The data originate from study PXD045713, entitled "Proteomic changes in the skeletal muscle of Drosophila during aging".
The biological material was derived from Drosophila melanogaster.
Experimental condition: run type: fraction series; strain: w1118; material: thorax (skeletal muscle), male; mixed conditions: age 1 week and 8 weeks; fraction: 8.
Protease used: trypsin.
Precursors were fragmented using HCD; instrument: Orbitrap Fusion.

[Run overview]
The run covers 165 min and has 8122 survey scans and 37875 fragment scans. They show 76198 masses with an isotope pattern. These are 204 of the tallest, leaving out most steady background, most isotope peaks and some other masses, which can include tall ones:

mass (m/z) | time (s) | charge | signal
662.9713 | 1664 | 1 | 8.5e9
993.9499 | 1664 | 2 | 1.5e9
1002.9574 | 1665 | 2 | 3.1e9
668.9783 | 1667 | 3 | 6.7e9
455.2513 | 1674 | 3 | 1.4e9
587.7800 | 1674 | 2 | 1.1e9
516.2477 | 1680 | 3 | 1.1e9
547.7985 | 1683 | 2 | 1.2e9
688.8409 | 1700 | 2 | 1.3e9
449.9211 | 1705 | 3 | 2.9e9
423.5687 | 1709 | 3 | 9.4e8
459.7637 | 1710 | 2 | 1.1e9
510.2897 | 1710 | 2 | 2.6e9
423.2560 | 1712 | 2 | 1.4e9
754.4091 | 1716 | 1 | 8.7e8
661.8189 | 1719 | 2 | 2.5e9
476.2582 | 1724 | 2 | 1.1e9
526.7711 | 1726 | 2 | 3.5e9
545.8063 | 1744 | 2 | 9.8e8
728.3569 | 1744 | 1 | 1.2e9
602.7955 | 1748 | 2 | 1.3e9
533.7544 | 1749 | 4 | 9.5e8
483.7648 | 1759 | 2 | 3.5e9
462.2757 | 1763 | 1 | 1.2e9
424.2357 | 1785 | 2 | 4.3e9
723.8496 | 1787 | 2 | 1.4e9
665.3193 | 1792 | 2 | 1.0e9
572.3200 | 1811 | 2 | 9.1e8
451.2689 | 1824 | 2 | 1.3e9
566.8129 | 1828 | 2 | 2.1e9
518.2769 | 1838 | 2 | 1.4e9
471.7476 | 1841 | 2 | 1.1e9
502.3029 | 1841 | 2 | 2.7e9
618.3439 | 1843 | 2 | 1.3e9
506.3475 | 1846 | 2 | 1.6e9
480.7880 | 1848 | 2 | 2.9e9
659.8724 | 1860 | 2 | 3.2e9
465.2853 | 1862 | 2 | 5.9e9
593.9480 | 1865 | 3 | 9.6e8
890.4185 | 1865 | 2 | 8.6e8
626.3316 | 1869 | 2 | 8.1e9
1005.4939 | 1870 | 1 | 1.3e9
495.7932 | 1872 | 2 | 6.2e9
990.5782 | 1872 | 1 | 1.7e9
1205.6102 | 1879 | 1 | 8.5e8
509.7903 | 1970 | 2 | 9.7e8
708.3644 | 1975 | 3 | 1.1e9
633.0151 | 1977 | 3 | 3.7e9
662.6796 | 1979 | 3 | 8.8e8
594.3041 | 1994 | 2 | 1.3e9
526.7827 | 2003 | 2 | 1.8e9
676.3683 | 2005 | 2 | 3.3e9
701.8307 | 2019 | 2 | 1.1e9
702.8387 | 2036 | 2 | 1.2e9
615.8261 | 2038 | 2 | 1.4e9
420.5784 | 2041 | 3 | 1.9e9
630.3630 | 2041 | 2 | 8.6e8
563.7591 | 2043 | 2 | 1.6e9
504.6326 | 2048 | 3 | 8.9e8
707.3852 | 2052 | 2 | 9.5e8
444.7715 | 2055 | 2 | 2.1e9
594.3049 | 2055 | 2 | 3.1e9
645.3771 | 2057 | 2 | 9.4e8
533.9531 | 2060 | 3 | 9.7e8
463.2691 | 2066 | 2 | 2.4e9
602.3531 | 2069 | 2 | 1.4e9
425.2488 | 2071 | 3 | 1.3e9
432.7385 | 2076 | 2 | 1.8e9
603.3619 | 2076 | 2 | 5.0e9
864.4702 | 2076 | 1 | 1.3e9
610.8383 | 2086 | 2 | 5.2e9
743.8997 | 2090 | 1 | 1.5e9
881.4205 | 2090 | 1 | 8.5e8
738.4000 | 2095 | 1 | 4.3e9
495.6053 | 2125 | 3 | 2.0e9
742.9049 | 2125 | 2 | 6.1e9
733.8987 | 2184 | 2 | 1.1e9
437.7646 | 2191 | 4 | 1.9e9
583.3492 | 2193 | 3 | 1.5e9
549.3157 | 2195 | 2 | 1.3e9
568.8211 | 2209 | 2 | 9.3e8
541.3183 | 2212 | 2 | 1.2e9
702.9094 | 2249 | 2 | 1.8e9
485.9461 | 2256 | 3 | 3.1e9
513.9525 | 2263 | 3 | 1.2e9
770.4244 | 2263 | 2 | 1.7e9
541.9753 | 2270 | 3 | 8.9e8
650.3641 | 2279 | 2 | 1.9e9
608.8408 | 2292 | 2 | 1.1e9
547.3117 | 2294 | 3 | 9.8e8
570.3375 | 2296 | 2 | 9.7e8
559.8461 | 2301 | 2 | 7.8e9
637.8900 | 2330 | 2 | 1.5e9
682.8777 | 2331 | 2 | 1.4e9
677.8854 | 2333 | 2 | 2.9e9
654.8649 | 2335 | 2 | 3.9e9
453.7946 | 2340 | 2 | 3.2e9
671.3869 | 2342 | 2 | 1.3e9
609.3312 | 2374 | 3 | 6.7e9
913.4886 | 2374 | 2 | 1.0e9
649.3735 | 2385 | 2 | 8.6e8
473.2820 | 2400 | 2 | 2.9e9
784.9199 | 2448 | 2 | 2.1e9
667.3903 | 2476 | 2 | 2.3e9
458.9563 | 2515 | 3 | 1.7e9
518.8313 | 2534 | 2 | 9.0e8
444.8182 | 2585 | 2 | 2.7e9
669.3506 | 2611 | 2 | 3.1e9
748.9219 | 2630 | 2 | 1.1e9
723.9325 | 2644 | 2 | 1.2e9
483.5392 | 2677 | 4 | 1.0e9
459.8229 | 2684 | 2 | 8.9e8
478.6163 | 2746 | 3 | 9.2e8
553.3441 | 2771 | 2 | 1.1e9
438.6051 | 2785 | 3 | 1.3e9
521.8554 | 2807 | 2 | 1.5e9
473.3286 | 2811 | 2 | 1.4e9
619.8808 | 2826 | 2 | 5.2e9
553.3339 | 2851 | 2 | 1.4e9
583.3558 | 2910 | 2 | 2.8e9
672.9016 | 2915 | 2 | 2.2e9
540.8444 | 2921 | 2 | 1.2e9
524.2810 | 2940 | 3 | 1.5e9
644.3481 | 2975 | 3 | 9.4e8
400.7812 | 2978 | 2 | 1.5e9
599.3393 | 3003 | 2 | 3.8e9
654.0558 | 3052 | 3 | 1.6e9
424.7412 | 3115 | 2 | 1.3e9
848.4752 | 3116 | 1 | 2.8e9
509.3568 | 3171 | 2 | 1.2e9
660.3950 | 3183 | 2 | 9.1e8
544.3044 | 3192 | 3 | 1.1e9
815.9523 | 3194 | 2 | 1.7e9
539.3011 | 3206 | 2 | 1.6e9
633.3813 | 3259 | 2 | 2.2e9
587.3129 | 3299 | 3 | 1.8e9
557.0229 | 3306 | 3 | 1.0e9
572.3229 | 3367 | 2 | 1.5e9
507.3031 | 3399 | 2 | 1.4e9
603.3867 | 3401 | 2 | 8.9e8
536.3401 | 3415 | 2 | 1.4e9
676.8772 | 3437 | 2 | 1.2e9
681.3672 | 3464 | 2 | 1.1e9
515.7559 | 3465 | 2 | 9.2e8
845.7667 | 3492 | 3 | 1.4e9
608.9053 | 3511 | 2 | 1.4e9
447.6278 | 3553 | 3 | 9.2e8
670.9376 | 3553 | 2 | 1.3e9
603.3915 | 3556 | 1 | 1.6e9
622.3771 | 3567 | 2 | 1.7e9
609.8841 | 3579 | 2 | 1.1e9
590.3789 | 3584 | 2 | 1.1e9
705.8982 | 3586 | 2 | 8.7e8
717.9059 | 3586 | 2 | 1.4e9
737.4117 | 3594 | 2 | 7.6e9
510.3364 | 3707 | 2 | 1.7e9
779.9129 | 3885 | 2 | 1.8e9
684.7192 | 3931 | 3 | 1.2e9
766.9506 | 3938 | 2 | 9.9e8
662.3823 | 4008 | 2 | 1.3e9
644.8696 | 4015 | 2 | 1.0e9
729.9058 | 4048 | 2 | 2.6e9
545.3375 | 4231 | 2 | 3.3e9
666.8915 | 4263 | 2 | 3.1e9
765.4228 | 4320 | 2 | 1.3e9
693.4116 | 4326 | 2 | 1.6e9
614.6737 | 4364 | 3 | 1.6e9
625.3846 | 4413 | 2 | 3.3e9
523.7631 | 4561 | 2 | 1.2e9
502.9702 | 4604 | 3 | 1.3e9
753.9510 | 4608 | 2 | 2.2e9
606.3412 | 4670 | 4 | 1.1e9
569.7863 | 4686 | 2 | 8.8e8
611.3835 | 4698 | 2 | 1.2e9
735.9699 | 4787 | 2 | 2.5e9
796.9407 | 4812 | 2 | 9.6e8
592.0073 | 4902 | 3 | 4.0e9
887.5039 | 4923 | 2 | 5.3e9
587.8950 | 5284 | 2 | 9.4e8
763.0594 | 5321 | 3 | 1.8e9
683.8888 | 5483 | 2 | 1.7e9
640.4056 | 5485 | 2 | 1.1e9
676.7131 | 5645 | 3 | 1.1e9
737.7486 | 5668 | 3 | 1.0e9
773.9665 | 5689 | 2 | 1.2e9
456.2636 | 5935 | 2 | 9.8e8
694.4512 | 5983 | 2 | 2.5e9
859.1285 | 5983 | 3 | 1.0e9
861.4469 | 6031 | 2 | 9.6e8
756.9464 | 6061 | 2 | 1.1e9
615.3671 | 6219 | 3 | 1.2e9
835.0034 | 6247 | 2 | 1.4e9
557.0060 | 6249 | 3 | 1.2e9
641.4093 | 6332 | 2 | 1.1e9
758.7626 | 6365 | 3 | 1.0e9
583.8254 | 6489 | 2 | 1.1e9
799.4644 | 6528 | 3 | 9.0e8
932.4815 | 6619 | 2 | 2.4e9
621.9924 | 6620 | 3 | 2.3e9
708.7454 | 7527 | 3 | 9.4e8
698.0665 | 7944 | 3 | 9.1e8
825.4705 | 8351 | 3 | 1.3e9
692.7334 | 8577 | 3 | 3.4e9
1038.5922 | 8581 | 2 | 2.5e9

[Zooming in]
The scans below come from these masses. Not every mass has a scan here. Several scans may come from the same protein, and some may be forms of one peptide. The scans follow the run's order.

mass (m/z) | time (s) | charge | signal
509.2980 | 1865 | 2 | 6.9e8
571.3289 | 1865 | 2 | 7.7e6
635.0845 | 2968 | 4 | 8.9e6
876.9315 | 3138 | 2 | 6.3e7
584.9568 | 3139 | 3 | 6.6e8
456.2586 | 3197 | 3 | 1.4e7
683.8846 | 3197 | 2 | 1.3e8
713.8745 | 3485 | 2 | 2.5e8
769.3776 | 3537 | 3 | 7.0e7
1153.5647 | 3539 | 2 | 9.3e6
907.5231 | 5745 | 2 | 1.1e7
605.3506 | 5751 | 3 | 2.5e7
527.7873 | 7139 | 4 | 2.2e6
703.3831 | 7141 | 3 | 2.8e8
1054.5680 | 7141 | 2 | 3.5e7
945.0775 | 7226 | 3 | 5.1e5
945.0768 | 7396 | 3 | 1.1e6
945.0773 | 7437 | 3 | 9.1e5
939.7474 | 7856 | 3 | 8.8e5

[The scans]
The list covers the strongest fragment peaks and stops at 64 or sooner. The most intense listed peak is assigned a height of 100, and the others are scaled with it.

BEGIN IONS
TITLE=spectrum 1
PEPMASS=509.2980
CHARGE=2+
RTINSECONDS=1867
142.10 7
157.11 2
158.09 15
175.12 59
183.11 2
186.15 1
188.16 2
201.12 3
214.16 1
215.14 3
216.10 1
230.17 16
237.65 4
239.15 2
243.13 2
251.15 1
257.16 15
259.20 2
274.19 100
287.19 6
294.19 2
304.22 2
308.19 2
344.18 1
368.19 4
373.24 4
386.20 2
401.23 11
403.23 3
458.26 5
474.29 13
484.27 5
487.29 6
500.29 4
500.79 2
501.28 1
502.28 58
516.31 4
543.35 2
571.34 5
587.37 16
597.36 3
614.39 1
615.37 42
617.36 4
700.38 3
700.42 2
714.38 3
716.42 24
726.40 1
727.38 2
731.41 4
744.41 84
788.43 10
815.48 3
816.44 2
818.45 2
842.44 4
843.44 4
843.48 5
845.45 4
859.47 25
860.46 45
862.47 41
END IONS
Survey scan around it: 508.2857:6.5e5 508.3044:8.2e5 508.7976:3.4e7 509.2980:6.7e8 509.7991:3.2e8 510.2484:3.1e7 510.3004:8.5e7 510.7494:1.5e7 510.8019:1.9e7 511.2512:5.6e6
Interpretation: [TMT6plex]-GNTLEVR [confident, 99%]
From: Terribly reduced optic lobes, isoform BD (trol, A0ACD4DAU3)
What each peak is:
157.11  y1-H2O+
158.09  y1-NH3+
175.12  y1+
215.14  TL internal
216.10  NT internal
230.17  whole tag
243.13  LE internal
257.16  y2-NH3+
259.20  a1+
274.19  y2+
287.19  b1+
344.18  TLE internal
373.24  a2+
386.20  y3-NH3+
401.23  b2+
403.23  y3+
474.29  a3+
484.27  b3-H2O+
500.29  prec-H2O++
500.79  prec-NH3++
502.28  b3+
516.31  y4+
587.37  a4+
597.36  b4-H2O+
615.37  b4+
617.36  y5+
714.38  y6-NH3+
716.42  a5+
726.40  b5-H2O+
727.38  b5-NH3+
731.41  y6+
744.41  b5+
815.48  a6+
843.48  b6+

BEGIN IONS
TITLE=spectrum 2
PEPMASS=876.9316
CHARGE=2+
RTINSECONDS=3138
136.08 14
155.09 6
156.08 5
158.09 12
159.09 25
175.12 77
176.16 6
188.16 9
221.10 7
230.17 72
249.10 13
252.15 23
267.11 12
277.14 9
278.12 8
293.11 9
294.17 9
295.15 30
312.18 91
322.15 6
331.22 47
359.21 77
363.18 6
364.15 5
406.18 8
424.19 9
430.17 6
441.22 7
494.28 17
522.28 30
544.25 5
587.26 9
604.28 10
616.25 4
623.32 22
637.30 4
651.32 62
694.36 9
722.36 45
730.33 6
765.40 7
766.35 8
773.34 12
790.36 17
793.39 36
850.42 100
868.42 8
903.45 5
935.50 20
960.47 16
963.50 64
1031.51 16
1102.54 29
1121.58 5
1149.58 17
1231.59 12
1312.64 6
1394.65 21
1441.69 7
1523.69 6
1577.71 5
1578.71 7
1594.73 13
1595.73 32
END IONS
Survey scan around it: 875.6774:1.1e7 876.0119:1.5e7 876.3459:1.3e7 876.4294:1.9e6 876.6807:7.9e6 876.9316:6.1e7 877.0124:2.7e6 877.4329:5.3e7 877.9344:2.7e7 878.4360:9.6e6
Interpretation: [TMT6plex]-EYEAAGIWYEHR [confident, 99%]
From: Isocitrate dehydrogenase [NADP] (Idh, B7Z0E0)
What each peak is:
136.08  imm(Y)
158.09  y1-NH3+
159.09  imm(W)
175.12  y1+
230.17  whole tag
249.10  EH-H2O internal
267.11  EH internal
293.11  YE internal
294.17  y2-H2O+
295.15  y2-NH3+
312.18  y2+
331.22  a1+
359.21  b1+
364.15  YEA internal
424.19  y3-NH3+
430.17  YEH internal
441.22  y3+
494.28  a2+
522.28  b2+
587.26  y4-NH3+
604.28  y4+
616.25  WYEH internal
623.32  a3+
651.32  b3+
694.36  a4+
722.36  b4+
765.40  a5+
773.34  y5-NH3+
790.36  y5+
793.39  b5+
850.42  b6+
868.42  prec-NH3++
903.45  y6+
935.50  a7+
960.47  y7+
963.50  b7+
1031.51  y8+
1102.54  y9+
1121.58  a8+
1149.58  b8+
1231.59  y10+
1312.64  b9+
1394.65  y11+
1441.69  b10+

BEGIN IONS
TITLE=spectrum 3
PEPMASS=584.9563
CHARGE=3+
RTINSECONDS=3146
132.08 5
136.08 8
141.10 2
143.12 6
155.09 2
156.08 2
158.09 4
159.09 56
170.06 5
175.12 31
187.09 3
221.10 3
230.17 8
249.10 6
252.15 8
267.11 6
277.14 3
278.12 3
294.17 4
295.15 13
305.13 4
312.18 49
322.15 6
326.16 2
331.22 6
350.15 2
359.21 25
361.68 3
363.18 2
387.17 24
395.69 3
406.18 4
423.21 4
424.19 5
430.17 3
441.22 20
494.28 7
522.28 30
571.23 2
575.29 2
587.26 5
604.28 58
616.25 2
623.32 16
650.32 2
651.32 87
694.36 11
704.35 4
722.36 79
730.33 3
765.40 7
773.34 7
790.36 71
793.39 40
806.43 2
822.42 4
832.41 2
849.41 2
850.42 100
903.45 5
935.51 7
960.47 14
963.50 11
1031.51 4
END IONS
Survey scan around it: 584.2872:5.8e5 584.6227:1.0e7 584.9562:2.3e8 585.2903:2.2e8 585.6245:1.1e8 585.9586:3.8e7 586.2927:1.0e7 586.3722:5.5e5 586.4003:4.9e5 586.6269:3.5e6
Same neutral mass as scan 2, in a different charge state and at about the same time. Recurring here: scan 2's y1+, y2+, y3+, y4+, y5+, y6+, y7+ and y8+.
Interpretation: [TMT6plex]-EYEAAGIWYEHR [confident, 99%]
From: Isocitrate dehydrogenase [NADP] (Idh, B7Z0E0)
What each peak is:
136.08  imm(Y)
158.09  y1-NH3+
159.09  imm(W)
175.12  y1+
230.17  whole tag
249.10  EH-H2O internal
267.11  EH internal
294.17  y2-H2O+
295.15  y2-NH3+
312.18  y2+
322.15  WY-CO internal
331.22  a1+
350.15  WY internal
359.21  b1+
387.17  y5-NH3++
395.69  y5++
423.21  y3-H2O+
424.19  y3-NH3+
430.17  YEH internal
441.22  y3+
494.28  a2+
522.28  b2+
587.26  y4-NH3+
604.28  y4+
616.25  WYEH internal
623.32  a3+
651.32  b3+
694.36  a4+
704.35  b4-H2O+
722.36  b4+
765.40  a5+
773.34  y5-NH3+
790.36  y5+
793.39  b5+
822.42  a6+
832.41  b6-H2O+
850.42  b6+
903.45  y6+
935.51  a7+
960.47  y7+
963.50  b7+
1031.51  y8+

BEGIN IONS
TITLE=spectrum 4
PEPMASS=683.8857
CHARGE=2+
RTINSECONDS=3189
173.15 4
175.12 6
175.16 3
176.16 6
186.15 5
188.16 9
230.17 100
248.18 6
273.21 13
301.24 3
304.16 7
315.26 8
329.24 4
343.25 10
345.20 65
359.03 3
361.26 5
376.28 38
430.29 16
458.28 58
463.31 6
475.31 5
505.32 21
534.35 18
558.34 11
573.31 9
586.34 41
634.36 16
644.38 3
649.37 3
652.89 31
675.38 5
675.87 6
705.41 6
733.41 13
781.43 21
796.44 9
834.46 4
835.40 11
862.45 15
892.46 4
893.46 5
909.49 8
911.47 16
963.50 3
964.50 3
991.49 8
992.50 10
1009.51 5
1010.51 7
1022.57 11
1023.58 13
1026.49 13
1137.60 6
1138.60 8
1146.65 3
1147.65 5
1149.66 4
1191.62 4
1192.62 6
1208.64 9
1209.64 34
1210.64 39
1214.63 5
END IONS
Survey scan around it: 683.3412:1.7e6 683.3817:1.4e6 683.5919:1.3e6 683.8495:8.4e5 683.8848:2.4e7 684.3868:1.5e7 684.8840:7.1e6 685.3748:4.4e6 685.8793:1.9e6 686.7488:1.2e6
Interpretation: [TMT6plex]-DLQFEEK[TMT6plex] [confident, 99%]
From: CD109 antigen (Tep2, Q9NFV7)
What each peak is:
230.17  whole tag
345.20  b1+
376.28  y1+
430.29  a2+
458.28  b2+
505.32  y2+
558.34  a3+
586.34  b3+
634.36  y3+
705.41  a4+
733.41  b4+
781.43  y4+
834.46  a5+
862.45  b5+
892.46  y5-NH3+
909.49  y5+
963.50  a6+
964.50  a6+ isotope
991.49  b6+
1022.57  y6+
1023.58  y6+ isotope

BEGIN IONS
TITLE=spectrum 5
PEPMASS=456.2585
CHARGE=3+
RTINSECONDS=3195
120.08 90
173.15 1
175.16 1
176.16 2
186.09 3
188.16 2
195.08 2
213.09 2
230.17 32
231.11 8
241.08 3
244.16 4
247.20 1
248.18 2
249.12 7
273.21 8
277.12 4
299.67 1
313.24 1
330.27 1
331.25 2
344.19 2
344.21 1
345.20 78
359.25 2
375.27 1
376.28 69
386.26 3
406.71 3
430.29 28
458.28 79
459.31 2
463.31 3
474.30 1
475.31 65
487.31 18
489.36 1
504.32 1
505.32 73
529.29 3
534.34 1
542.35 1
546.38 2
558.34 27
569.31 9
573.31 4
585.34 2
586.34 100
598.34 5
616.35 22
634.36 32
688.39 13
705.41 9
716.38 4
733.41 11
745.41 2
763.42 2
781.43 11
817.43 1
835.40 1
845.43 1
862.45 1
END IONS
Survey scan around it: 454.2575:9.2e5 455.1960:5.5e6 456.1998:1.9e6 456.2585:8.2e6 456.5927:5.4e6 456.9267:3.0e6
The same neutral mass as scan 4, in a different charge state and at about the same time. The peaks in common include that scan's b2+, b3+, b4+, b5+, y1+, y2+, y3+ and y4+.
Interpretation: [TMT6plex]-DLQFEEK[TMT6plex] [confident, 98%]
From: CD109 antigen (Tep2, Q9NFV7)
What each peak is:
120.08  imm(F)
230.17  whole tag
244.16  y2-H2O++
249.12  FE-CO internal
277.12  FE internal
345.20  b1+
359.25  y1-NH3+
376.28  y1+
430.29  a2+
458.28  b2+
487.31  y2-H2O+
505.32  y2+
558.34  a3+
569.31  b3-NH3+
586.34  b3+
616.35  y3-H2O+
634.36  y3+
705.41  a4+
716.38  b4-NH3+
733.41  b4+
763.42  y4-H2O+
781.43  y4+
845.43  b5-NH3+
862.45  b5+

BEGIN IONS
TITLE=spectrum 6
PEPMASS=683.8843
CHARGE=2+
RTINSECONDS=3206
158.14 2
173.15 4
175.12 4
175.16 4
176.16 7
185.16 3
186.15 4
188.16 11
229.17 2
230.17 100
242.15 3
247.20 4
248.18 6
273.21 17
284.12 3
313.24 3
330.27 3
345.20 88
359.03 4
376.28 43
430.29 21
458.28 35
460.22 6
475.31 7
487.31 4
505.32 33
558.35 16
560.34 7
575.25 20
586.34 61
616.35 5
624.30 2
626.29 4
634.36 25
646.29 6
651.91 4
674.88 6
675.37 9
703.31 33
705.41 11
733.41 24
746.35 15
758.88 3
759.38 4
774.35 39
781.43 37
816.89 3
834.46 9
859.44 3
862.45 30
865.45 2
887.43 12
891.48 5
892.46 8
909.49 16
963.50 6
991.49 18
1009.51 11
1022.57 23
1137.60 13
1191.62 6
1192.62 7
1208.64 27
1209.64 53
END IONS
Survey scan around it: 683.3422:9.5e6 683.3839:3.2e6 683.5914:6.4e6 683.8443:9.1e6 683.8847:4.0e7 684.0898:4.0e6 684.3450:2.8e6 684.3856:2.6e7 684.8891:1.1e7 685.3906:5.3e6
Same neutral mass as scan 5, at another charge and at about the same time. Recurring here: that scan's b2+, b3+, b4+, b5+, y1+, y2+, y3+ and y4+.
Interpretation: [TMT6plex]-DLQFEEK[TMT6plex] [confident, 99%]
From: CD109 antigen (Tep2, Q9NFV7)
What each peak is:
230.17  whole tag
242.15  LQ internal
345.20  b1+
376.28  y1+
430.29  a2+
458.28  b2+
487.31  y2-H2O+
505.32  y2+
558.35  a3+
586.34  b3+
616.35  y3-H2O+
634.36  y3+
674.88  prec-H2O++
675.37  prec-NH3++
705.41  a4+
733.41  b4+
781.43  y4+
834.46  a5+
862.45  b5+
891.48  y5-H2O+
892.46  y5-NH3+
909.49  y5+
963.50  a6+
991.49  b6+
1022.57  y6+

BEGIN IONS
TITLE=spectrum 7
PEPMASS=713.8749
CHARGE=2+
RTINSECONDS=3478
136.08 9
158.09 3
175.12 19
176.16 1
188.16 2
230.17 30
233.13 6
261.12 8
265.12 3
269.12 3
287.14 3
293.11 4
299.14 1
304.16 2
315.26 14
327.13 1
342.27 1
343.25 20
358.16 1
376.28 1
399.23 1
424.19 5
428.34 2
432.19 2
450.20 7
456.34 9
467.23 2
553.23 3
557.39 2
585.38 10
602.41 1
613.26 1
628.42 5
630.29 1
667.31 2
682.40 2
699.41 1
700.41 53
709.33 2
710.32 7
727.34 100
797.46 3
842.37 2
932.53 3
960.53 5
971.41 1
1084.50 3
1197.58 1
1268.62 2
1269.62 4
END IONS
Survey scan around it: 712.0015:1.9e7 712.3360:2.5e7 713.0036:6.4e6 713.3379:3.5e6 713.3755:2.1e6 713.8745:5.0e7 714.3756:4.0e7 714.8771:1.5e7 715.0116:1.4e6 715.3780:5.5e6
Interpretation: [TMT6plex]-IIEDPYYER [confident, 99%]
From: Low molecular weight phosphotyrosine protein phosphatase 1 (primo-1, P82890)
What each peak is:
136.08  imm(Y)
158.09  y1-NH3+
175.12  y1+
230.17  whole tag
233.13  PY-CO internal
261.12  PY internal
265.12  YE-CO internal
287.14  y2-NH3+
293.11  YE internal
299.14  YY-CO internal
304.16  y2+
315.26  a1+
327.13  YY internal
343.25  b1+
358.16  IED internal
424.19  PYY internal
428.34  a2+
450.20  y3-NH3+
456.34  b2+
467.23  y3+
553.23  PYYE internal
557.39  a3+
585.38  b3+
613.26  y4-NH3+
630.29  y4+
682.40  b4-H2O+
700.41  b4+
709.33  y5-H2O+
710.32  y5-NH3+
727.34  y5+
797.46  b5+
842.37  y6+
932.53  a6+
960.53  b6+
971.41  y7+
1084.50  y8+

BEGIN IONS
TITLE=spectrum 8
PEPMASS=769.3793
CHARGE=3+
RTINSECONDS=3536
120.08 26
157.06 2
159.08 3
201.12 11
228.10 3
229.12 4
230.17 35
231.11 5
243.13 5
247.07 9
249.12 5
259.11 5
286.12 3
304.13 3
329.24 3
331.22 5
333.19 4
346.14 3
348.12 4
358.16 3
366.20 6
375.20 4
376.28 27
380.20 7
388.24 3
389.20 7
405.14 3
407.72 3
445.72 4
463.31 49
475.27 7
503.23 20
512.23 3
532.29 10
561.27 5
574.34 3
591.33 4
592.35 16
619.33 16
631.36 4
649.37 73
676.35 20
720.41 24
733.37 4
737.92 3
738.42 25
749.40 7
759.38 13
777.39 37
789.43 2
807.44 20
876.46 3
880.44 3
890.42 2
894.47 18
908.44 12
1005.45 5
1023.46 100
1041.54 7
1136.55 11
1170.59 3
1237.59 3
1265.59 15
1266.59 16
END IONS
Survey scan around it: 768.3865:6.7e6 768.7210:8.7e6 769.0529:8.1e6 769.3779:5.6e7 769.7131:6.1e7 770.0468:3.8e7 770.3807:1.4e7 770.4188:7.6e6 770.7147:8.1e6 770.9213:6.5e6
Interpretation: [TMT6plex]-TGSGSGTMDIEFSSAGESK[TMT6plex] [confident, 99%]
From: CD109 antigen (Tep2, Q9NFV7)
What each peak is:
120.08  imm(F)
159.08  GT internal
201.12  DI-CO internal
229.12  DI internal
230.17  whole tag
243.13  IE internal
247.07  MD internal
331.22  b1+
348.12  TMD internal
358.16  DIE internal
376.28  y1+
388.24  b2+
405.14  GTMD internal
463.31  y2+
475.27  b3+
532.29  b4+
574.34  y3-H2O+
591.33  a5+
592.35  y3+
619.33  b5+
631.36  y4-H2O+
649.37  y4+
676.35  b6+
720.41  y5+
749.40  a7+
759.38  b7-H2O+
777.39  b7+
789.43  y6-H2O+
807.44  y6+
876.46  y7-H2O+
880.44  a8+
890.42  b8-H2O+
894.47  y7+
908.44  b8+
1005.45  b9-H2O+
1023.46  b9+
1041.54  y8+
1136.55  b10+
1170.59  y9+
1237.59  a11+
1265.59  b11+
1266.59  b11+ isotope

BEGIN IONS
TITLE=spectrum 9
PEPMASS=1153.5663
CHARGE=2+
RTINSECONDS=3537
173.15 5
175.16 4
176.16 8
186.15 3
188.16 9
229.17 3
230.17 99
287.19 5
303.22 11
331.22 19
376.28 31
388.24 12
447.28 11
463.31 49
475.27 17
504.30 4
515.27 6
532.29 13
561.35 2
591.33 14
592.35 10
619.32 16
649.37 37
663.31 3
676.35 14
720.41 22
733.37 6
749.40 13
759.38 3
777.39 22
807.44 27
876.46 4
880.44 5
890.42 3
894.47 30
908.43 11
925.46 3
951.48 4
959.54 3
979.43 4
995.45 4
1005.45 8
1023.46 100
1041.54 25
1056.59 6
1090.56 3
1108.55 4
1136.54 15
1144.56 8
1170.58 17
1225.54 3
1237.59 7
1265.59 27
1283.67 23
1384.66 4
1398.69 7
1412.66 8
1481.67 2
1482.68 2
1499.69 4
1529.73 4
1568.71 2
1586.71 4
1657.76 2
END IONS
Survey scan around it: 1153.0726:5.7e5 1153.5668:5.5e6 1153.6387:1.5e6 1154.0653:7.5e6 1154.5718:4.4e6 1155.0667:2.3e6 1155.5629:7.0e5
Same neutral mass as scan 8, at another charge and at about the same time. Shared peaks include that scan's y2+, y3+, y4+, y5+, y6+, y7+, y8+ and y9+.
Interpretation: [TMT6plex]-TGSGSGTMDIEFSSAGESK[TMT6plex] [confident, 99%]
From: CD109 antigen (Tep2, Q9NFV7)
What each peak is:
230.17  whole tag
303.22  a1+
331.22  b1+
376.28  y1+
388.24  b2+
447.28  a3+
463.31  y2+
475.27  b3+
504.30  a4+
532.29  b4+
591.33  a5+
592.35  y3+
619.32  b5+
649.37  y4+
676.35  b6+
720.41  y5+
749.40  a7+
759.38  b7-H2O+
777.39  b7+
807.44  y6+
876.46  y7-H2O+
880.44  a8+
890.42  b8-H2O+
894.47  y7+
908.43  b8+
1005.45  b9-H2O+
1023.46  b9+
1041.54  y8+
1108.55  a10+
1136.54  b10+
1144.56  prec-H2O++
1170.58  y9+
1237.59  a11+
1265.59  b11+
1283.67  y10+
1384.66  a12+
1398.69  y11+
1412.66  b12+
1481.67  b13-H2O+
1482.68  b13-H2O+ isotope
1499.69  b13+
1529.73  y12+
1568.71  b14-H2O+
1586.71  b14+
1657.76  b15+

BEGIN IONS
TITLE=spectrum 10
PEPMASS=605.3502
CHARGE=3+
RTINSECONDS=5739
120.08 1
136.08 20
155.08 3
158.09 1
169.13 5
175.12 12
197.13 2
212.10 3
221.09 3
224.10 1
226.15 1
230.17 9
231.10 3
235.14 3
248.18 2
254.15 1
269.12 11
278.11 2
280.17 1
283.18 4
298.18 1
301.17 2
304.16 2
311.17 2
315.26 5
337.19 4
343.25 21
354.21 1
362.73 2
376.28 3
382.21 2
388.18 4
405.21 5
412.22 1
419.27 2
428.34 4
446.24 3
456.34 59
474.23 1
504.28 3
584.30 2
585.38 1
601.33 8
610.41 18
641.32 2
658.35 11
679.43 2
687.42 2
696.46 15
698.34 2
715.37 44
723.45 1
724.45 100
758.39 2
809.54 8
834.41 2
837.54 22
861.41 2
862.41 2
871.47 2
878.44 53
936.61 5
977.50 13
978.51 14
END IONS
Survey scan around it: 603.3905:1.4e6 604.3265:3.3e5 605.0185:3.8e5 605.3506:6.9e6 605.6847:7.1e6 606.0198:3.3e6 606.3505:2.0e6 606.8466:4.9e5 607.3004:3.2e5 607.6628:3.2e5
Interpretation: [TMT6plex]-LLPGNIVYGGPVTER [confident, 99%]
From: Luciferin 4-monooxygenase (Dmel\CG6178, Q9VCC6)
What each peak is:
136.08  imm(Y)
155.08  PG internal
158.09  y1-NH3+
169.13  PV-CO internal
175.12  y1+
197.13  PV internal
212.10  GGP internal
221.09  YG internal
230.17  whole tag
231.10  TE internal
254.15  GPV internal
269.12  PGN internal
278.11  YGG internal
280.17  PVT-H2O internal
298.18  PVT internal
301.17  y5++
304.16  y2+
311.17  GGPV internal
315.26  a1+
343.25  b1+
382.21  LPGN internal
388.18  y3-NH3+
405.21  y3+
428.34  a2+
456.34  b2+
504.28  y4+
584.30  y5-NH3+
601.33  y5+
610.41  b4+
641.32  y6-NH3+
658.35  y6+
696.46  a5+
698.34  y7-NH3+
715.37  y7+
724.45  b5+
809.54  a6+
837.54  b6+
861.41  y8-NH3+
862.41  y8-NH3+ isotope
878.44  y8+
936.61  b7+
977.50  y9+
978.51  y9+ isotope

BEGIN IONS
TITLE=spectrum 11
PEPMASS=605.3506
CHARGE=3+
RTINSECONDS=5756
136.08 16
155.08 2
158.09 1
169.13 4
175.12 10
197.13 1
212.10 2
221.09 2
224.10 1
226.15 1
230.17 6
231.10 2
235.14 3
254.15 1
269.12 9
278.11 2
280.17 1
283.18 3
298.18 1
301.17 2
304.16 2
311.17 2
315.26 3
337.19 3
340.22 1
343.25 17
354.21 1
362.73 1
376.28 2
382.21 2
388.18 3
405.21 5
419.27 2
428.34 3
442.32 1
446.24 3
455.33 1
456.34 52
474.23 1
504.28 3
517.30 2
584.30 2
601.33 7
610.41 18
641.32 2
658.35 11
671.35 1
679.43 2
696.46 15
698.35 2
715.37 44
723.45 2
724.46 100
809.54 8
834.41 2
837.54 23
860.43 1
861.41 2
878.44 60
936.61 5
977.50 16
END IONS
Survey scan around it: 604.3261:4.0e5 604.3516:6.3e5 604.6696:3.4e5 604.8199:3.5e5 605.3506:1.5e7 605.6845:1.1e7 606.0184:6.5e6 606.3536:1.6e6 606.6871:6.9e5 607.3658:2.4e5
The same precursor as scan 10 and at about the same time. The peaks in common include scan 10's y3+, y4+, y5+, y5++, y6+, y7+, y8+ and y9+.
Interpretation: [TMT6plex]-LLPGNIVYGGPVTER [confident, 99%]
From: Luciferin 4-monooxygenase (Dmel\CG6178, Q9VCC6)
What each peak is:
136.08  imm(Y)
155.08  PG internal
158.09  y1-NH3+
169.13  PV-CO internal
175.12  y1+
197.13  PV internal
212.10  GGP internal
221.09  YG internal
230.17  whole tag
231.10  TE internal
254.15  GPV internal
269.12  PGN internal
278.11  YGG internal
280.17  PVT-H2O internal
298.18  PVT internal
301.17  y5++
304.16  y2+
311.17  GGPV internal
315.26  a1+
343.25  b1+
382.21  LPGN internal
388.18  y3-NH3+
405.21  y3+
428.34  a2+
456.34  b2+
504.28  y4+
584.30  y5-NH3+
601.33  y5+
610.41  b4+
641.32  y6-NH3+
658.35  y6+
671.35  y13-NH3++
696.46  a5+
698.35  y7-NH3+
715.37  y7+
724.46  b5+
809.54  a6+
837.54  b6+
860.43  y8-H2O+
861.41  y8-NH3+
878.44  y8+
936.61  b7+
977.50  y9+

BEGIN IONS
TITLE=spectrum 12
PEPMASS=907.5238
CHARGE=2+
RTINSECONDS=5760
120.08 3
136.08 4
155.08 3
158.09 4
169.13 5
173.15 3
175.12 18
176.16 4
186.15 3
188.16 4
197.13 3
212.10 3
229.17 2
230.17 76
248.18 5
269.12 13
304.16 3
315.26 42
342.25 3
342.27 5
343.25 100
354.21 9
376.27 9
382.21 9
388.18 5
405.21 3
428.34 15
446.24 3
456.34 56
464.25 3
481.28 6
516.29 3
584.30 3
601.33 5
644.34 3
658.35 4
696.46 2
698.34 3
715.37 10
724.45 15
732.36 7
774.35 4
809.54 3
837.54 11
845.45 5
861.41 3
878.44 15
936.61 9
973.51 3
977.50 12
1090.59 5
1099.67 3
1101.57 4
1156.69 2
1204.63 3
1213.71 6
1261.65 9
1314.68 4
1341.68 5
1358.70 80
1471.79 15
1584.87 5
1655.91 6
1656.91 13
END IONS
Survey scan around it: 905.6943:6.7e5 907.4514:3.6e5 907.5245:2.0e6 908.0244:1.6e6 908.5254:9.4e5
Same neutral mass as scan 11, in a different charge state and at about the same time. The peaks in common include that scan's y1+, y2+, y3+, y5+, y6+, y7+, y8+ and y9+.
Interpretation: [TMT6plex]-LLPGNIVYGGPVTER [confident, 99%]
From: Luciferin 4-monooxygenase (Dmel\CG6178, Q9VCC6)
What each peak is:
136.08  imm(Y)
155.08  PG internal
158.09  y1-NH3+
169.13  PV-CO internal
175.12  y1+
197.13  PV internal
212.10  GGP internal
230.17  whole tag
269.12  PGN internal
304.16  y2+
315.26  a1+
343.25  b1+
382.21  LPGN internal
388.18  y3-NH3+
405.21  y3+
428.34  a2+
456.34  b2+
481.28  PGNIV internal
584.30  y5-NH3+
601.33  y5+
644.34  PGNIVY internal
658.35  y6+
696.46  a5+
698.34  y7-NH3+
715.37  y7+
724.45  b5+
809.54  a6+
837.54  b6+
861.41  y8-NH3+
878.44  y8+
936.61  b7+
977.50  y9+
1090.59  y10+
1099.67  b8+
1156.69  b9+
1204.63  y11+
1213.71  b10+
1261.65  y12+
1341.68  y13-NH3+
1358.70  y13+
1471.79  y14+

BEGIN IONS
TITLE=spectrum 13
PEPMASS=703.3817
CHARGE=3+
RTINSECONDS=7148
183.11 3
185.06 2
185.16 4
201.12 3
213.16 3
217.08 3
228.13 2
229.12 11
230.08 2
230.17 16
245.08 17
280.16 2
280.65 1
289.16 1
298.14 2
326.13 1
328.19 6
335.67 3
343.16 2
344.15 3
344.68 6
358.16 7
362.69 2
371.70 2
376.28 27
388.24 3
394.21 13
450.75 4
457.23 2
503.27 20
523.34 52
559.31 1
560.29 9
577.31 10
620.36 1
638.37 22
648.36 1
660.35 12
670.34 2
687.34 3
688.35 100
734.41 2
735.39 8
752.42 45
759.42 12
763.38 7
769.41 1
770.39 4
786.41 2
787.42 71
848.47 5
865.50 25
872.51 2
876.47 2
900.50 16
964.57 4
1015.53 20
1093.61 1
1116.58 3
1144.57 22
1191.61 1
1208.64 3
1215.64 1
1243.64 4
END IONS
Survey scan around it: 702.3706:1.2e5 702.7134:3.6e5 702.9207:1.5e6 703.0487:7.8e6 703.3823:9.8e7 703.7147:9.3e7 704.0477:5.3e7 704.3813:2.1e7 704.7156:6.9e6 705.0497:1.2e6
Interpretation: [TMT6plex]-GTDGQVIDEVINDFK[TMT6plex] [confident, 99%]
From: Isocitrate dehydrogenase [NADP] (Idh, B7Z0E0)
What each peak is:
185.16  VI-CO internal
201.12  ID-CO internal
213.16  VI internal
217.08  TD internal
228.13  QV internal
229.12  ID internal
230.08  ND internal
230.17  whole tag
245.08  DE internal
326.13  DEV-H2O internal
328.19  VID internal
343.16  IND internal
344.15  DEV internal
358.16  IDE internal
376.28  y1+
388.24  b2+
457.23  VIDE internal
503.27  b3+
523.34  y2+
560.29  b4+
620.36  y3-H2O+
638.37  y3+
660.35  a5+
670.34  b5-H2O+
688.35  b5+
734.41  y4-H2O+
735.39  y4-NH3+
752.42  y4+
759.42  a6+
769.41  b6-H2O+
770.39  b6-NH3+
787.42  b6+
848.47  y5-NH3+
865.50  y5+
872.51  a7+
900.50  b7+
964.57  y6+
1015.53  b8+
1093.61  y7+
1116.58  a9+
1144.57  b9+
1191.61  y8-NH3+
1208.64  y8+
1215.64  a10+
1243.64  b10+

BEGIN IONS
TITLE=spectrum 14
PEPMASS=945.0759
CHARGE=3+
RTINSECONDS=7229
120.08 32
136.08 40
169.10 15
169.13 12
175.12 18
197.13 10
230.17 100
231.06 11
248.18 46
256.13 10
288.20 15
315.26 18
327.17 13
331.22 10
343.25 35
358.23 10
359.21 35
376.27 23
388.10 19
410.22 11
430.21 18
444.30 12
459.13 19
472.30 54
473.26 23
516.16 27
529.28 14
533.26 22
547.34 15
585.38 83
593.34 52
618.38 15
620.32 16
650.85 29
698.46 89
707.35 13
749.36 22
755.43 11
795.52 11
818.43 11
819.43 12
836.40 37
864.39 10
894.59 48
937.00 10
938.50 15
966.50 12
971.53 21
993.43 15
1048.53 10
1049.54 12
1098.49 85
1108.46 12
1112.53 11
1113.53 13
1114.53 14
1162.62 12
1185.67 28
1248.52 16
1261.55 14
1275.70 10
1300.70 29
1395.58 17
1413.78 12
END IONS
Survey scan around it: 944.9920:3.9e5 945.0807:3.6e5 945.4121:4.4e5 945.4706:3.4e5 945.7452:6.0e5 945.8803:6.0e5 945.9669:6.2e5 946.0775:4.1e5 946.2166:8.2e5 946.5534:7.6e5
Interpretation: [TMT6plex]-QDFSEFDYIFGM[Oxidation]DEDNMSELR [confident, 99%]
From: Low molecular weight phosphotyrosine protein phosphatase 1 (primo-1, P82890)
What each peak is:
120.08  imm(F)
136.08  imm(Y)
175.12  y1+
230.17  whole tag
288.20  y2+
358.23  b1+
473.26  b2+
620.32  b3+
707.35  b4+
749.36  y6+
836.40  b5+
864.39  y7+
993.43  y8+
1098.49  b7+
1108.46  y9+
1248.52  y11-CH4SO+
1261.55  b8+
1395.58  y12-CH4SO+

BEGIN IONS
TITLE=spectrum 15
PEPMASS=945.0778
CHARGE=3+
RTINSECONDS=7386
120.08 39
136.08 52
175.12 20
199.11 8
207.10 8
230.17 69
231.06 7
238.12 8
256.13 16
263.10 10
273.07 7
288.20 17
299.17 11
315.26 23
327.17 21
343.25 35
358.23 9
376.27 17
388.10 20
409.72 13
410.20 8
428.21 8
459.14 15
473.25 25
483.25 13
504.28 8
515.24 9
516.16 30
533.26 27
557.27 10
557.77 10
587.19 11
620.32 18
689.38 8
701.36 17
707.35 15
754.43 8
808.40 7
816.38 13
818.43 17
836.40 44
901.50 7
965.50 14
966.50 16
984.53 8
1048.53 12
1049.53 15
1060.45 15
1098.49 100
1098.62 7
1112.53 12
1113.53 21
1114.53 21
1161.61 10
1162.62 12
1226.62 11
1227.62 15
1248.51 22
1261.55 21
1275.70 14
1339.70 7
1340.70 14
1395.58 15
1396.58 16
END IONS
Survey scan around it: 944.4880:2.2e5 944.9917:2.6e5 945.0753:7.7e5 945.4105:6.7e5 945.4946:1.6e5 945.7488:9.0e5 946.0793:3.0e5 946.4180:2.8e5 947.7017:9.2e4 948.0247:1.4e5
The same precursor as scan 14, but 3 min later. Shared peaks include that scan's b2+, b3+, b4+, b5+, b7+, b8+, y1+ and y2+.
Interpretation: [TMT6plex]-QDFSEFDYIFGM[Oxidation]DEDNMSELR [likely, 65%]; [TMT6plex]-QDFSEFDYIFGMDEDNM[Oxidation]SELR [unlikely, 35%]
From: Low molecular weight phosphotyrosine protein phosphatase 1 (primo-1, P82890)
What each peak is under the best match:
120.08  imm(F)
136.08  imm(Y)
175.12  y1+
230.17  whole tag
288.20  y2+
358.23  b1+
473.25  b2+
504.28  y4+
620.32  b3+
707.35  b4+
808.40  a5+
836.40  b5+
1098.49  b7+
1248.51  y11-CH4SO+
1261.55  b8+
1395.58  y12-CH4SO+
1396.58  y12-CH4SO+ isotope

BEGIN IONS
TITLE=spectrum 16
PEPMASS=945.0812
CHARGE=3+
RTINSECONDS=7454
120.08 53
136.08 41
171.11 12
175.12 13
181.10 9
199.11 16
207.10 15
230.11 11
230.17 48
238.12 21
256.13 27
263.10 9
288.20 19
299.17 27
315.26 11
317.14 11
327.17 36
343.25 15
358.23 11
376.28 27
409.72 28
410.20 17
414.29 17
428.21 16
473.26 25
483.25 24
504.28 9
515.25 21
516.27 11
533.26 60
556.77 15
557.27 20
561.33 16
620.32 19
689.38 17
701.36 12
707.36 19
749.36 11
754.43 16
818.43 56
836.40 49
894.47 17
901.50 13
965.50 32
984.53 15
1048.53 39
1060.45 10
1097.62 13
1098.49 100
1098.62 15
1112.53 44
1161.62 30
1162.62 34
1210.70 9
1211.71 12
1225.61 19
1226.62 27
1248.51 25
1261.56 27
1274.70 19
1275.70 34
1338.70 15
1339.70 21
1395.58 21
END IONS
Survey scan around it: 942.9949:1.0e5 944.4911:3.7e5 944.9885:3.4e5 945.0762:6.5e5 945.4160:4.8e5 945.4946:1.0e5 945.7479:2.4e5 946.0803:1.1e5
The same precursor as scan 14, but 4 min later. The peaks in common include scan 14's b3+, b4+, b5+, b7+, b8+, y1+, y2+ and y6+.
Interpretation: [TMT6plex]-QDFSEFDYIFGM[Oxidation]DEDNMSELR [confident, 98%]
From: Low molecular weight phosphotyrosine protein phosphatase 1 (primo-1, P82890)
What each peak is:
120.08  imm(F)
136.08  imm(Y)
175.12  y1+
230.17  whole tag
288.20  y2+
358.23  b1+
473.26  b2+
504.28  y4+
620.32  b3+
707.36  b4+
749.36  y6+
836.40  b5+
1098.49  b7+
1248.51  y11-CH4SO+
1261.56  b8+
1395.58  y12-CH4SO+

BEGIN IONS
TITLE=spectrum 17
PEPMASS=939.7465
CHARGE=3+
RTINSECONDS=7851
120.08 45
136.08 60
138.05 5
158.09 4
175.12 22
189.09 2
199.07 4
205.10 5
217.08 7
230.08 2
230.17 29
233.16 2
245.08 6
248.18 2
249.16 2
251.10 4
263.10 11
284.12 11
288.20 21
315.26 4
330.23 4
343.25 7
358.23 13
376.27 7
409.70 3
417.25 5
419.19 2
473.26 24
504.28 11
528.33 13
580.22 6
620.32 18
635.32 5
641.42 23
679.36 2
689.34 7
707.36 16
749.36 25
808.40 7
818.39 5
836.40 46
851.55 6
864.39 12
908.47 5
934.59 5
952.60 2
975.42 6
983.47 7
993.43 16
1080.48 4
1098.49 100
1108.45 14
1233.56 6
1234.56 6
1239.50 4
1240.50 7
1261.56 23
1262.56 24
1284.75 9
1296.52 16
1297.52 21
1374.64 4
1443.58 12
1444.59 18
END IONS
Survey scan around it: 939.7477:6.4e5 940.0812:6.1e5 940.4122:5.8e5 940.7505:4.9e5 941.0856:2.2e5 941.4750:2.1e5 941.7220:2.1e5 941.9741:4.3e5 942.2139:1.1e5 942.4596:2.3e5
Compared with scan 14, the neutral mass is about 15.99 Da lighter. Recurring here: scan 14's b7+, b8+, y1+, y2+, y6+, y7+, y8+ and y9+.
Interpretation: [TMT6plex]-QDFSEFDYIFGMDEDNMSELR [confident, 99%]
From: Low molecular weight phosphotyrosine protein phosphatase 1 (primo-1, P82890)
What each peak is:
120.08  imm(F)
136.08  imm(Y)
158.09  y1-NH3+
175.12  y1+
189.09  SE-CO internal
199.07  SE-H2O internal
205.10  FG internal
217.08  SE internal
230.08  DN internal
230.17  whole tag
245.08  DE internal
263.10  DF internal
288.20  y2+
330.23  a1+
358.23  b1+
417.25  y3+
473.26  b2+
504.28  y4+
620.32  b3+
635.32  y5+
679.36  a4+
689.34  b4-H2O+
707.36  b4+
749.36  y6+
808.40  a5+
818.39  b5-H2O+
836.40  b5+
864.39  y7+
975.42  y8-H2O+
983.47  b6+
993.43  y8+
1080.48  b7-H2O+
1098.49  b7+
1108.45  y9+
1233.56  a8+
1234.56  a8+ isotope
1239.50  y10+
1261.56  b8+
1262.56  b8+ isotope
1296.52  y11+
1297.52  y11+ isotope
1374.64  b9+
1443.58  y12+
1444.59  y12+ isotope

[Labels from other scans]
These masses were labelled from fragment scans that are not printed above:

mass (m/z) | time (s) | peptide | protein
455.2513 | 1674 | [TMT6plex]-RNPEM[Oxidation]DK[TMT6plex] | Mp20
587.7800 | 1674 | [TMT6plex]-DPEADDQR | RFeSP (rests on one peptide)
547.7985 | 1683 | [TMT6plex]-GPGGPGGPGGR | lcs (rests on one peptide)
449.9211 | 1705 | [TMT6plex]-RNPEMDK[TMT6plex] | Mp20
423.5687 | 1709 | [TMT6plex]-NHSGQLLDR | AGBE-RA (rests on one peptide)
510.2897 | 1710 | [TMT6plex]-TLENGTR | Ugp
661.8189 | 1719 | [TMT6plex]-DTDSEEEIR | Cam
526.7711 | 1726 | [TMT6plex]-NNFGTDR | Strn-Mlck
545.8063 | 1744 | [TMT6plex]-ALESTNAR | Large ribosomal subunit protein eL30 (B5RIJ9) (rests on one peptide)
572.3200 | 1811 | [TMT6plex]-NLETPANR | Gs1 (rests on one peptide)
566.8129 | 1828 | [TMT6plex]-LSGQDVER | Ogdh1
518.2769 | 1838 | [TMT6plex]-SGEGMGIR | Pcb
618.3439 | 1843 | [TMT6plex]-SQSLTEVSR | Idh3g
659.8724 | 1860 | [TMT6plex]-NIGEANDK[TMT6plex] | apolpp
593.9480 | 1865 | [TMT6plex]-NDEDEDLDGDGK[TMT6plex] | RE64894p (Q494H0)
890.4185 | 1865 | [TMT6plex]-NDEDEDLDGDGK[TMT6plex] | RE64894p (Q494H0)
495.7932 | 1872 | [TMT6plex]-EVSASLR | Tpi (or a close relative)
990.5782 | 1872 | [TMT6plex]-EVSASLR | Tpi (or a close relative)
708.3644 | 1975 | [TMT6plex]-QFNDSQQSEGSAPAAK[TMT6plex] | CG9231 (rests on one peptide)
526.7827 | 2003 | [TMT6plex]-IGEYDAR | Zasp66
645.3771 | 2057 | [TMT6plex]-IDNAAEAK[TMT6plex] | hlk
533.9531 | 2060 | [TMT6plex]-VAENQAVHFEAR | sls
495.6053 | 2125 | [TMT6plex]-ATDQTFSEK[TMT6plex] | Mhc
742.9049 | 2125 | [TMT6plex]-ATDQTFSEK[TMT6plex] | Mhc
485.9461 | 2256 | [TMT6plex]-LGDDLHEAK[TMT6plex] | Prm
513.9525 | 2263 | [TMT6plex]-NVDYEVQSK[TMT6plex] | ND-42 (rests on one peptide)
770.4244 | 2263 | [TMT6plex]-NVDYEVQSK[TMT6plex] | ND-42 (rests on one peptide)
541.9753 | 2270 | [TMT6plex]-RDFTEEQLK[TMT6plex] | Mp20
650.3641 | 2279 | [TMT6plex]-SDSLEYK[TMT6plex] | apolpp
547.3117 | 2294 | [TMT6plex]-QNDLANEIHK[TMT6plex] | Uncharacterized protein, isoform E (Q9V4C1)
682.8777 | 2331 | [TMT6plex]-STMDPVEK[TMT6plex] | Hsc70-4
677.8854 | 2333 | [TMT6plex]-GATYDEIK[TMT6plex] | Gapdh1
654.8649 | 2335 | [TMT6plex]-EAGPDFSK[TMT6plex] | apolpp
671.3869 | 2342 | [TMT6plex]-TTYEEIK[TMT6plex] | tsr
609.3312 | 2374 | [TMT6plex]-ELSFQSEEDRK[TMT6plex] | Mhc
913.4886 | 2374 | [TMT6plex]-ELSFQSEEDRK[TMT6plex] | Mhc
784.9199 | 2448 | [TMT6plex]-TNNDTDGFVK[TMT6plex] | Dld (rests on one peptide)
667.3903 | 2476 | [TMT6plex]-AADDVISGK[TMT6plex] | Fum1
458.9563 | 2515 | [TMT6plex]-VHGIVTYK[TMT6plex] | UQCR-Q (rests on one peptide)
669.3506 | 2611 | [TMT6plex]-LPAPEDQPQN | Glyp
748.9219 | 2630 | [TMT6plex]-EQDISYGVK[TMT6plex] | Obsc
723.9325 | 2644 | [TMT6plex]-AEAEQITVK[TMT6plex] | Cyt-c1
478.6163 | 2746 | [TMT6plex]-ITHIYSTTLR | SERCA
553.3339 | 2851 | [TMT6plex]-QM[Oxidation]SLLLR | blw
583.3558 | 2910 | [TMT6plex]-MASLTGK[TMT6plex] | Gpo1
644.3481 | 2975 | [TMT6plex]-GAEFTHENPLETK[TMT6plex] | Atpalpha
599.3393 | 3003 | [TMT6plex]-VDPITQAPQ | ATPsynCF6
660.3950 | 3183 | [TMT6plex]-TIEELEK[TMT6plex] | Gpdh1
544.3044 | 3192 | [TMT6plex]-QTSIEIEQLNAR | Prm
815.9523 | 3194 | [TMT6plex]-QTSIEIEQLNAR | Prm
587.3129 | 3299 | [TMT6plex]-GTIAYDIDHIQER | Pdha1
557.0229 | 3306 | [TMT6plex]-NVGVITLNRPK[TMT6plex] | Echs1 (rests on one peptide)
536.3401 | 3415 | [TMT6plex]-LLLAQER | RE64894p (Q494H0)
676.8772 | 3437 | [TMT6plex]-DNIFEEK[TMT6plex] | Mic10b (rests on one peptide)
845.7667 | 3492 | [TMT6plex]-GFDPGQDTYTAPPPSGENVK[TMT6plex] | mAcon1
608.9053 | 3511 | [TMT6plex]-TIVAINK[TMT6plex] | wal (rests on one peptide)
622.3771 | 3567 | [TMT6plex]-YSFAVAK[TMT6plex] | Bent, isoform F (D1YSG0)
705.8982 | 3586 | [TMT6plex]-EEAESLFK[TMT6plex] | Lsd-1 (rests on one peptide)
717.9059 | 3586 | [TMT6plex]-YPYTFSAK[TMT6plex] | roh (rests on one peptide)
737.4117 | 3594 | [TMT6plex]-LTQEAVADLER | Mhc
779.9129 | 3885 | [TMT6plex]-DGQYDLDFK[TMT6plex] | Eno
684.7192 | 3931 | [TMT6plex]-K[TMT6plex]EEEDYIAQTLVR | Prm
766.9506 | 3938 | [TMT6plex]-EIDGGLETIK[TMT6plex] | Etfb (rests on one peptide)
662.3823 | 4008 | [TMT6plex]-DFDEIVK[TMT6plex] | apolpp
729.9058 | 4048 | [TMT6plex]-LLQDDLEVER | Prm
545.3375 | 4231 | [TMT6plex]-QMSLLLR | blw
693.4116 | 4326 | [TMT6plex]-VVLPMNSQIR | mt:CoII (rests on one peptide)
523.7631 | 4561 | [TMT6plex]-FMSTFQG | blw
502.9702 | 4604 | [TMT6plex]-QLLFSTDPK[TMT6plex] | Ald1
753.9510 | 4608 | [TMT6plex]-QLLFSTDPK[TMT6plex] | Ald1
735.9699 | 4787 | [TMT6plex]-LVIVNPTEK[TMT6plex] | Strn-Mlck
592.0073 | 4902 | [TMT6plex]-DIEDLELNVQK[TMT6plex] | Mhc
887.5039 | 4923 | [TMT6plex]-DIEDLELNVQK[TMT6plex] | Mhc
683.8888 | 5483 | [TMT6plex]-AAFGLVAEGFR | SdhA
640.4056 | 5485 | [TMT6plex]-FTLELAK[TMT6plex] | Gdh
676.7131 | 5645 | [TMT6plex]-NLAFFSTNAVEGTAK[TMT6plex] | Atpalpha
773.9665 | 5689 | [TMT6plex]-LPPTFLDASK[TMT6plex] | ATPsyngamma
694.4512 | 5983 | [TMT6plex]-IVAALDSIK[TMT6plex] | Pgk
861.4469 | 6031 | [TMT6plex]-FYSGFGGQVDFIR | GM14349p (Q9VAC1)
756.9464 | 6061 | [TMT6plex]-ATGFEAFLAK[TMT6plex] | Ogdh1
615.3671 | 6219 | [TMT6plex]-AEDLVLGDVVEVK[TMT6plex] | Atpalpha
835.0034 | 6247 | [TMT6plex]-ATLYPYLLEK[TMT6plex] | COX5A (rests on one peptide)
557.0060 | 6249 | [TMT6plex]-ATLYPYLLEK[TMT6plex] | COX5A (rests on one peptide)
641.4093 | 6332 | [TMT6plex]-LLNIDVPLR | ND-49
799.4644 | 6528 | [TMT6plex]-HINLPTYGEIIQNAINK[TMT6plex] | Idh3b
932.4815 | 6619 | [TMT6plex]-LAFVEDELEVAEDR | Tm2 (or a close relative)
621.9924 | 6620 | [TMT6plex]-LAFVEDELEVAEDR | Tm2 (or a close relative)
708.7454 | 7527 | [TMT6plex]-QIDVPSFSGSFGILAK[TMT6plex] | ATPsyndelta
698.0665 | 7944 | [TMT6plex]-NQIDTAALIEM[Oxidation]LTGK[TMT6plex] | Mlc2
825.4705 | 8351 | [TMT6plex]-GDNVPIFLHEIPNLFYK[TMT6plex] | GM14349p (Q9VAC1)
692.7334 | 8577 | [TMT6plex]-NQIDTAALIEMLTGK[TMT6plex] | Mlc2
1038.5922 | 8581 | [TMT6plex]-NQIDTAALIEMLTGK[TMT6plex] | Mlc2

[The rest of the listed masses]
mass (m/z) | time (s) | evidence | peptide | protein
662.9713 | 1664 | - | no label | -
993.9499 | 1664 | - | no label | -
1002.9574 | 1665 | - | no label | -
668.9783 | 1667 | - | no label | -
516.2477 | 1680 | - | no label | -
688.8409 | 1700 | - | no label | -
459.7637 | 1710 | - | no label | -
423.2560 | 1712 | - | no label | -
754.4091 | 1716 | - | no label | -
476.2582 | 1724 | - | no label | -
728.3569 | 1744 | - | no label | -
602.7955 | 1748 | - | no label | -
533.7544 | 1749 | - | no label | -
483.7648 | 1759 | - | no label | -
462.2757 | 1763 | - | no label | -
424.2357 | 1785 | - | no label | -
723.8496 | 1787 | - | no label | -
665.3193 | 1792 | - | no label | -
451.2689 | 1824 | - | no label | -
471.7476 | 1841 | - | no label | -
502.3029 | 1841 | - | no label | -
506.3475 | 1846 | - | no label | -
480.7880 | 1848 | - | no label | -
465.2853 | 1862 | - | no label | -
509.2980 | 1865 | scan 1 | [TMT6plex]-GNTLEVR | trol
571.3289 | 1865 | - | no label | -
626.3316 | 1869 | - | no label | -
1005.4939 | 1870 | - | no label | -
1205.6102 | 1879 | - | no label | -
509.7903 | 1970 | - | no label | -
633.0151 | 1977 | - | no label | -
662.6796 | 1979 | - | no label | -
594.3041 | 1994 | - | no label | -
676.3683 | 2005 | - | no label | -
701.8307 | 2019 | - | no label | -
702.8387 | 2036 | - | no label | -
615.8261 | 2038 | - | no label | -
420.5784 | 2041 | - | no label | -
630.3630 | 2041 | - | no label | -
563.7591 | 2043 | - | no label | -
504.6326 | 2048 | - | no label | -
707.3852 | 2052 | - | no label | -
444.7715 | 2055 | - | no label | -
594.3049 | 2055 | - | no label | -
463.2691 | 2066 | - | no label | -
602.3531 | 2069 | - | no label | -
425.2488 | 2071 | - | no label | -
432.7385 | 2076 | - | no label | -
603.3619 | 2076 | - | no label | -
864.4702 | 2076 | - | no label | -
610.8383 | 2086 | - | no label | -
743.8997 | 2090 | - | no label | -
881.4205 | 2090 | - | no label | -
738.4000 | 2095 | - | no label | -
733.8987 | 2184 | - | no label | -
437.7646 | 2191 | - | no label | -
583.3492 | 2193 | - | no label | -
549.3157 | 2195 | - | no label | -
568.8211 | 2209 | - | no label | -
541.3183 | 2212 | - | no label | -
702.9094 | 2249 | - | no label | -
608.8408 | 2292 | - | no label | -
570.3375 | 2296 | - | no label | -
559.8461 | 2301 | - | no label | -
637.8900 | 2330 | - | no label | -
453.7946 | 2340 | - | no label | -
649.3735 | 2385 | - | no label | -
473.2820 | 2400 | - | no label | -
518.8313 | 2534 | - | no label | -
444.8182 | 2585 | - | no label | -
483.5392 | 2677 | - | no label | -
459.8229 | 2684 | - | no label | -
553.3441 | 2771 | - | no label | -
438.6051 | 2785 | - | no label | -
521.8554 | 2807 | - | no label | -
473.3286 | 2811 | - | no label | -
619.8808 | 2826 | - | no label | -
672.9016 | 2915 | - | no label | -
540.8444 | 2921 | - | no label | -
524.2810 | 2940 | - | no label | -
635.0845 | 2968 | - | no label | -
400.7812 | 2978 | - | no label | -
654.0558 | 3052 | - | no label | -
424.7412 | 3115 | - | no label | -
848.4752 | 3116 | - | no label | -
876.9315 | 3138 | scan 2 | [TMT6plex]-EYEAAGIWYEHR | Idh
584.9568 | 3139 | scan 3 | [TMT6plex]-EYEAAGIWYEHR | Idh
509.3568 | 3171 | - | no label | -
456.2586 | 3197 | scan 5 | [TMT6plex]-DLQFEEK[TMT6plex] | Tep2
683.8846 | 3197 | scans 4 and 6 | [TMT6plex]-DLQFEEK[TMT6plex] | Tep2
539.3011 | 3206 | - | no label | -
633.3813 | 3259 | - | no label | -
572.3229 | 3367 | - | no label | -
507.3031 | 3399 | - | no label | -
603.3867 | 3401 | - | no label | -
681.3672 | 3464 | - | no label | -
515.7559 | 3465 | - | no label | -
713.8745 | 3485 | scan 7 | [TMT6plex]-IIEDPYYER | primo-1
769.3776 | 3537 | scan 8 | [TMT6plex]-TGSGSGTMDIEFSSAGESK[TMT6plex] | Tep2
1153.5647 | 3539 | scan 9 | [TMT6plex]-TGSGSGTMDIEFSSAGESK[TMT6plex] | Tep2
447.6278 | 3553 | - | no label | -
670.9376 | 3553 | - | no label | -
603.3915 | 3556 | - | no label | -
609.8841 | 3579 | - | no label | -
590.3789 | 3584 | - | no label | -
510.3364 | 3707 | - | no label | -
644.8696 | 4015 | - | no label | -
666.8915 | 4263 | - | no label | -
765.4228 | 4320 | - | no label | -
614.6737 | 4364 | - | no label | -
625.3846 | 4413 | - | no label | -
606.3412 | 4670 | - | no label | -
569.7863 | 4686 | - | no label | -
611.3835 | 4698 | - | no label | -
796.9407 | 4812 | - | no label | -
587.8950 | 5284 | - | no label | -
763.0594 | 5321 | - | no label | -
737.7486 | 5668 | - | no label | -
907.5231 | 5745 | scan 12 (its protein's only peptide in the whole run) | [TMT6plex]-LLPGNIVYGGPVTER | Luciferin 4-monooxygenase (Q9VCC6) (rests on one peptide)
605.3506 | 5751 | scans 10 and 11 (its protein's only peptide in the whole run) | [TMT6plex]-LLPGNIVYGGPVTER | Luciferin 4-monooxygenase (Q9VCC6) (rests on one peptide)
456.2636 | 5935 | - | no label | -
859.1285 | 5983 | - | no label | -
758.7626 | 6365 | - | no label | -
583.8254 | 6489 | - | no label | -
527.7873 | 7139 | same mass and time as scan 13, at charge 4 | [TMT6plex]-GTDGQVIDEVINDFK[TMT6plex] | Idh
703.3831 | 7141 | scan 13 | [TMT6plex]-GTDGQVIDEVINDFK[TMT6plex] | Idh
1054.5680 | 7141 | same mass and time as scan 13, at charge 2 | [TMT6plex]-GTDGQVIDEVINDFK[TMT6plex] | Idh
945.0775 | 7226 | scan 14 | [TMT6plex]-QDFSEFDYIFGM[Oxidation]DEDNMSELR | primo-1
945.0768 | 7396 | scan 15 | [TMT6plex]-QDFSEFDYIFGM[Oxidation]DEDNMSELR (site uncertain) | primo-1
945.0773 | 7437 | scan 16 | [TMT6plex]-QDFSEFDYIFGM[Oxidation]DEDNMSELR | primo-1
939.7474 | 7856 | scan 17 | [TMT6plex]-QDFSEFDYIFGMDEDNMSELR | primo-1

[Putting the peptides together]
- Scans 2, 3 and 13: 2 peptides of Isocitrate dehydrogenase [NADP] (Idh, B7Z0E0). These scans cover residues 221-235 and 299-310 of its 479 residues.
- Scans 4, 5, 6, 8 and 9: 2 peptides of CD109 antigen (Tep2, Q9NFV7). These scans cover residues 521-527 and 1202-1220 of its 1420 residues.
- Scans 7, 14, 15, 16 and 17: 2 peptides of Low molecular weight phosphotyrosine protein phosphatase 1 (primo-1, P82890). These scans cover residues 76-96 and 121-129 of its 155 residues.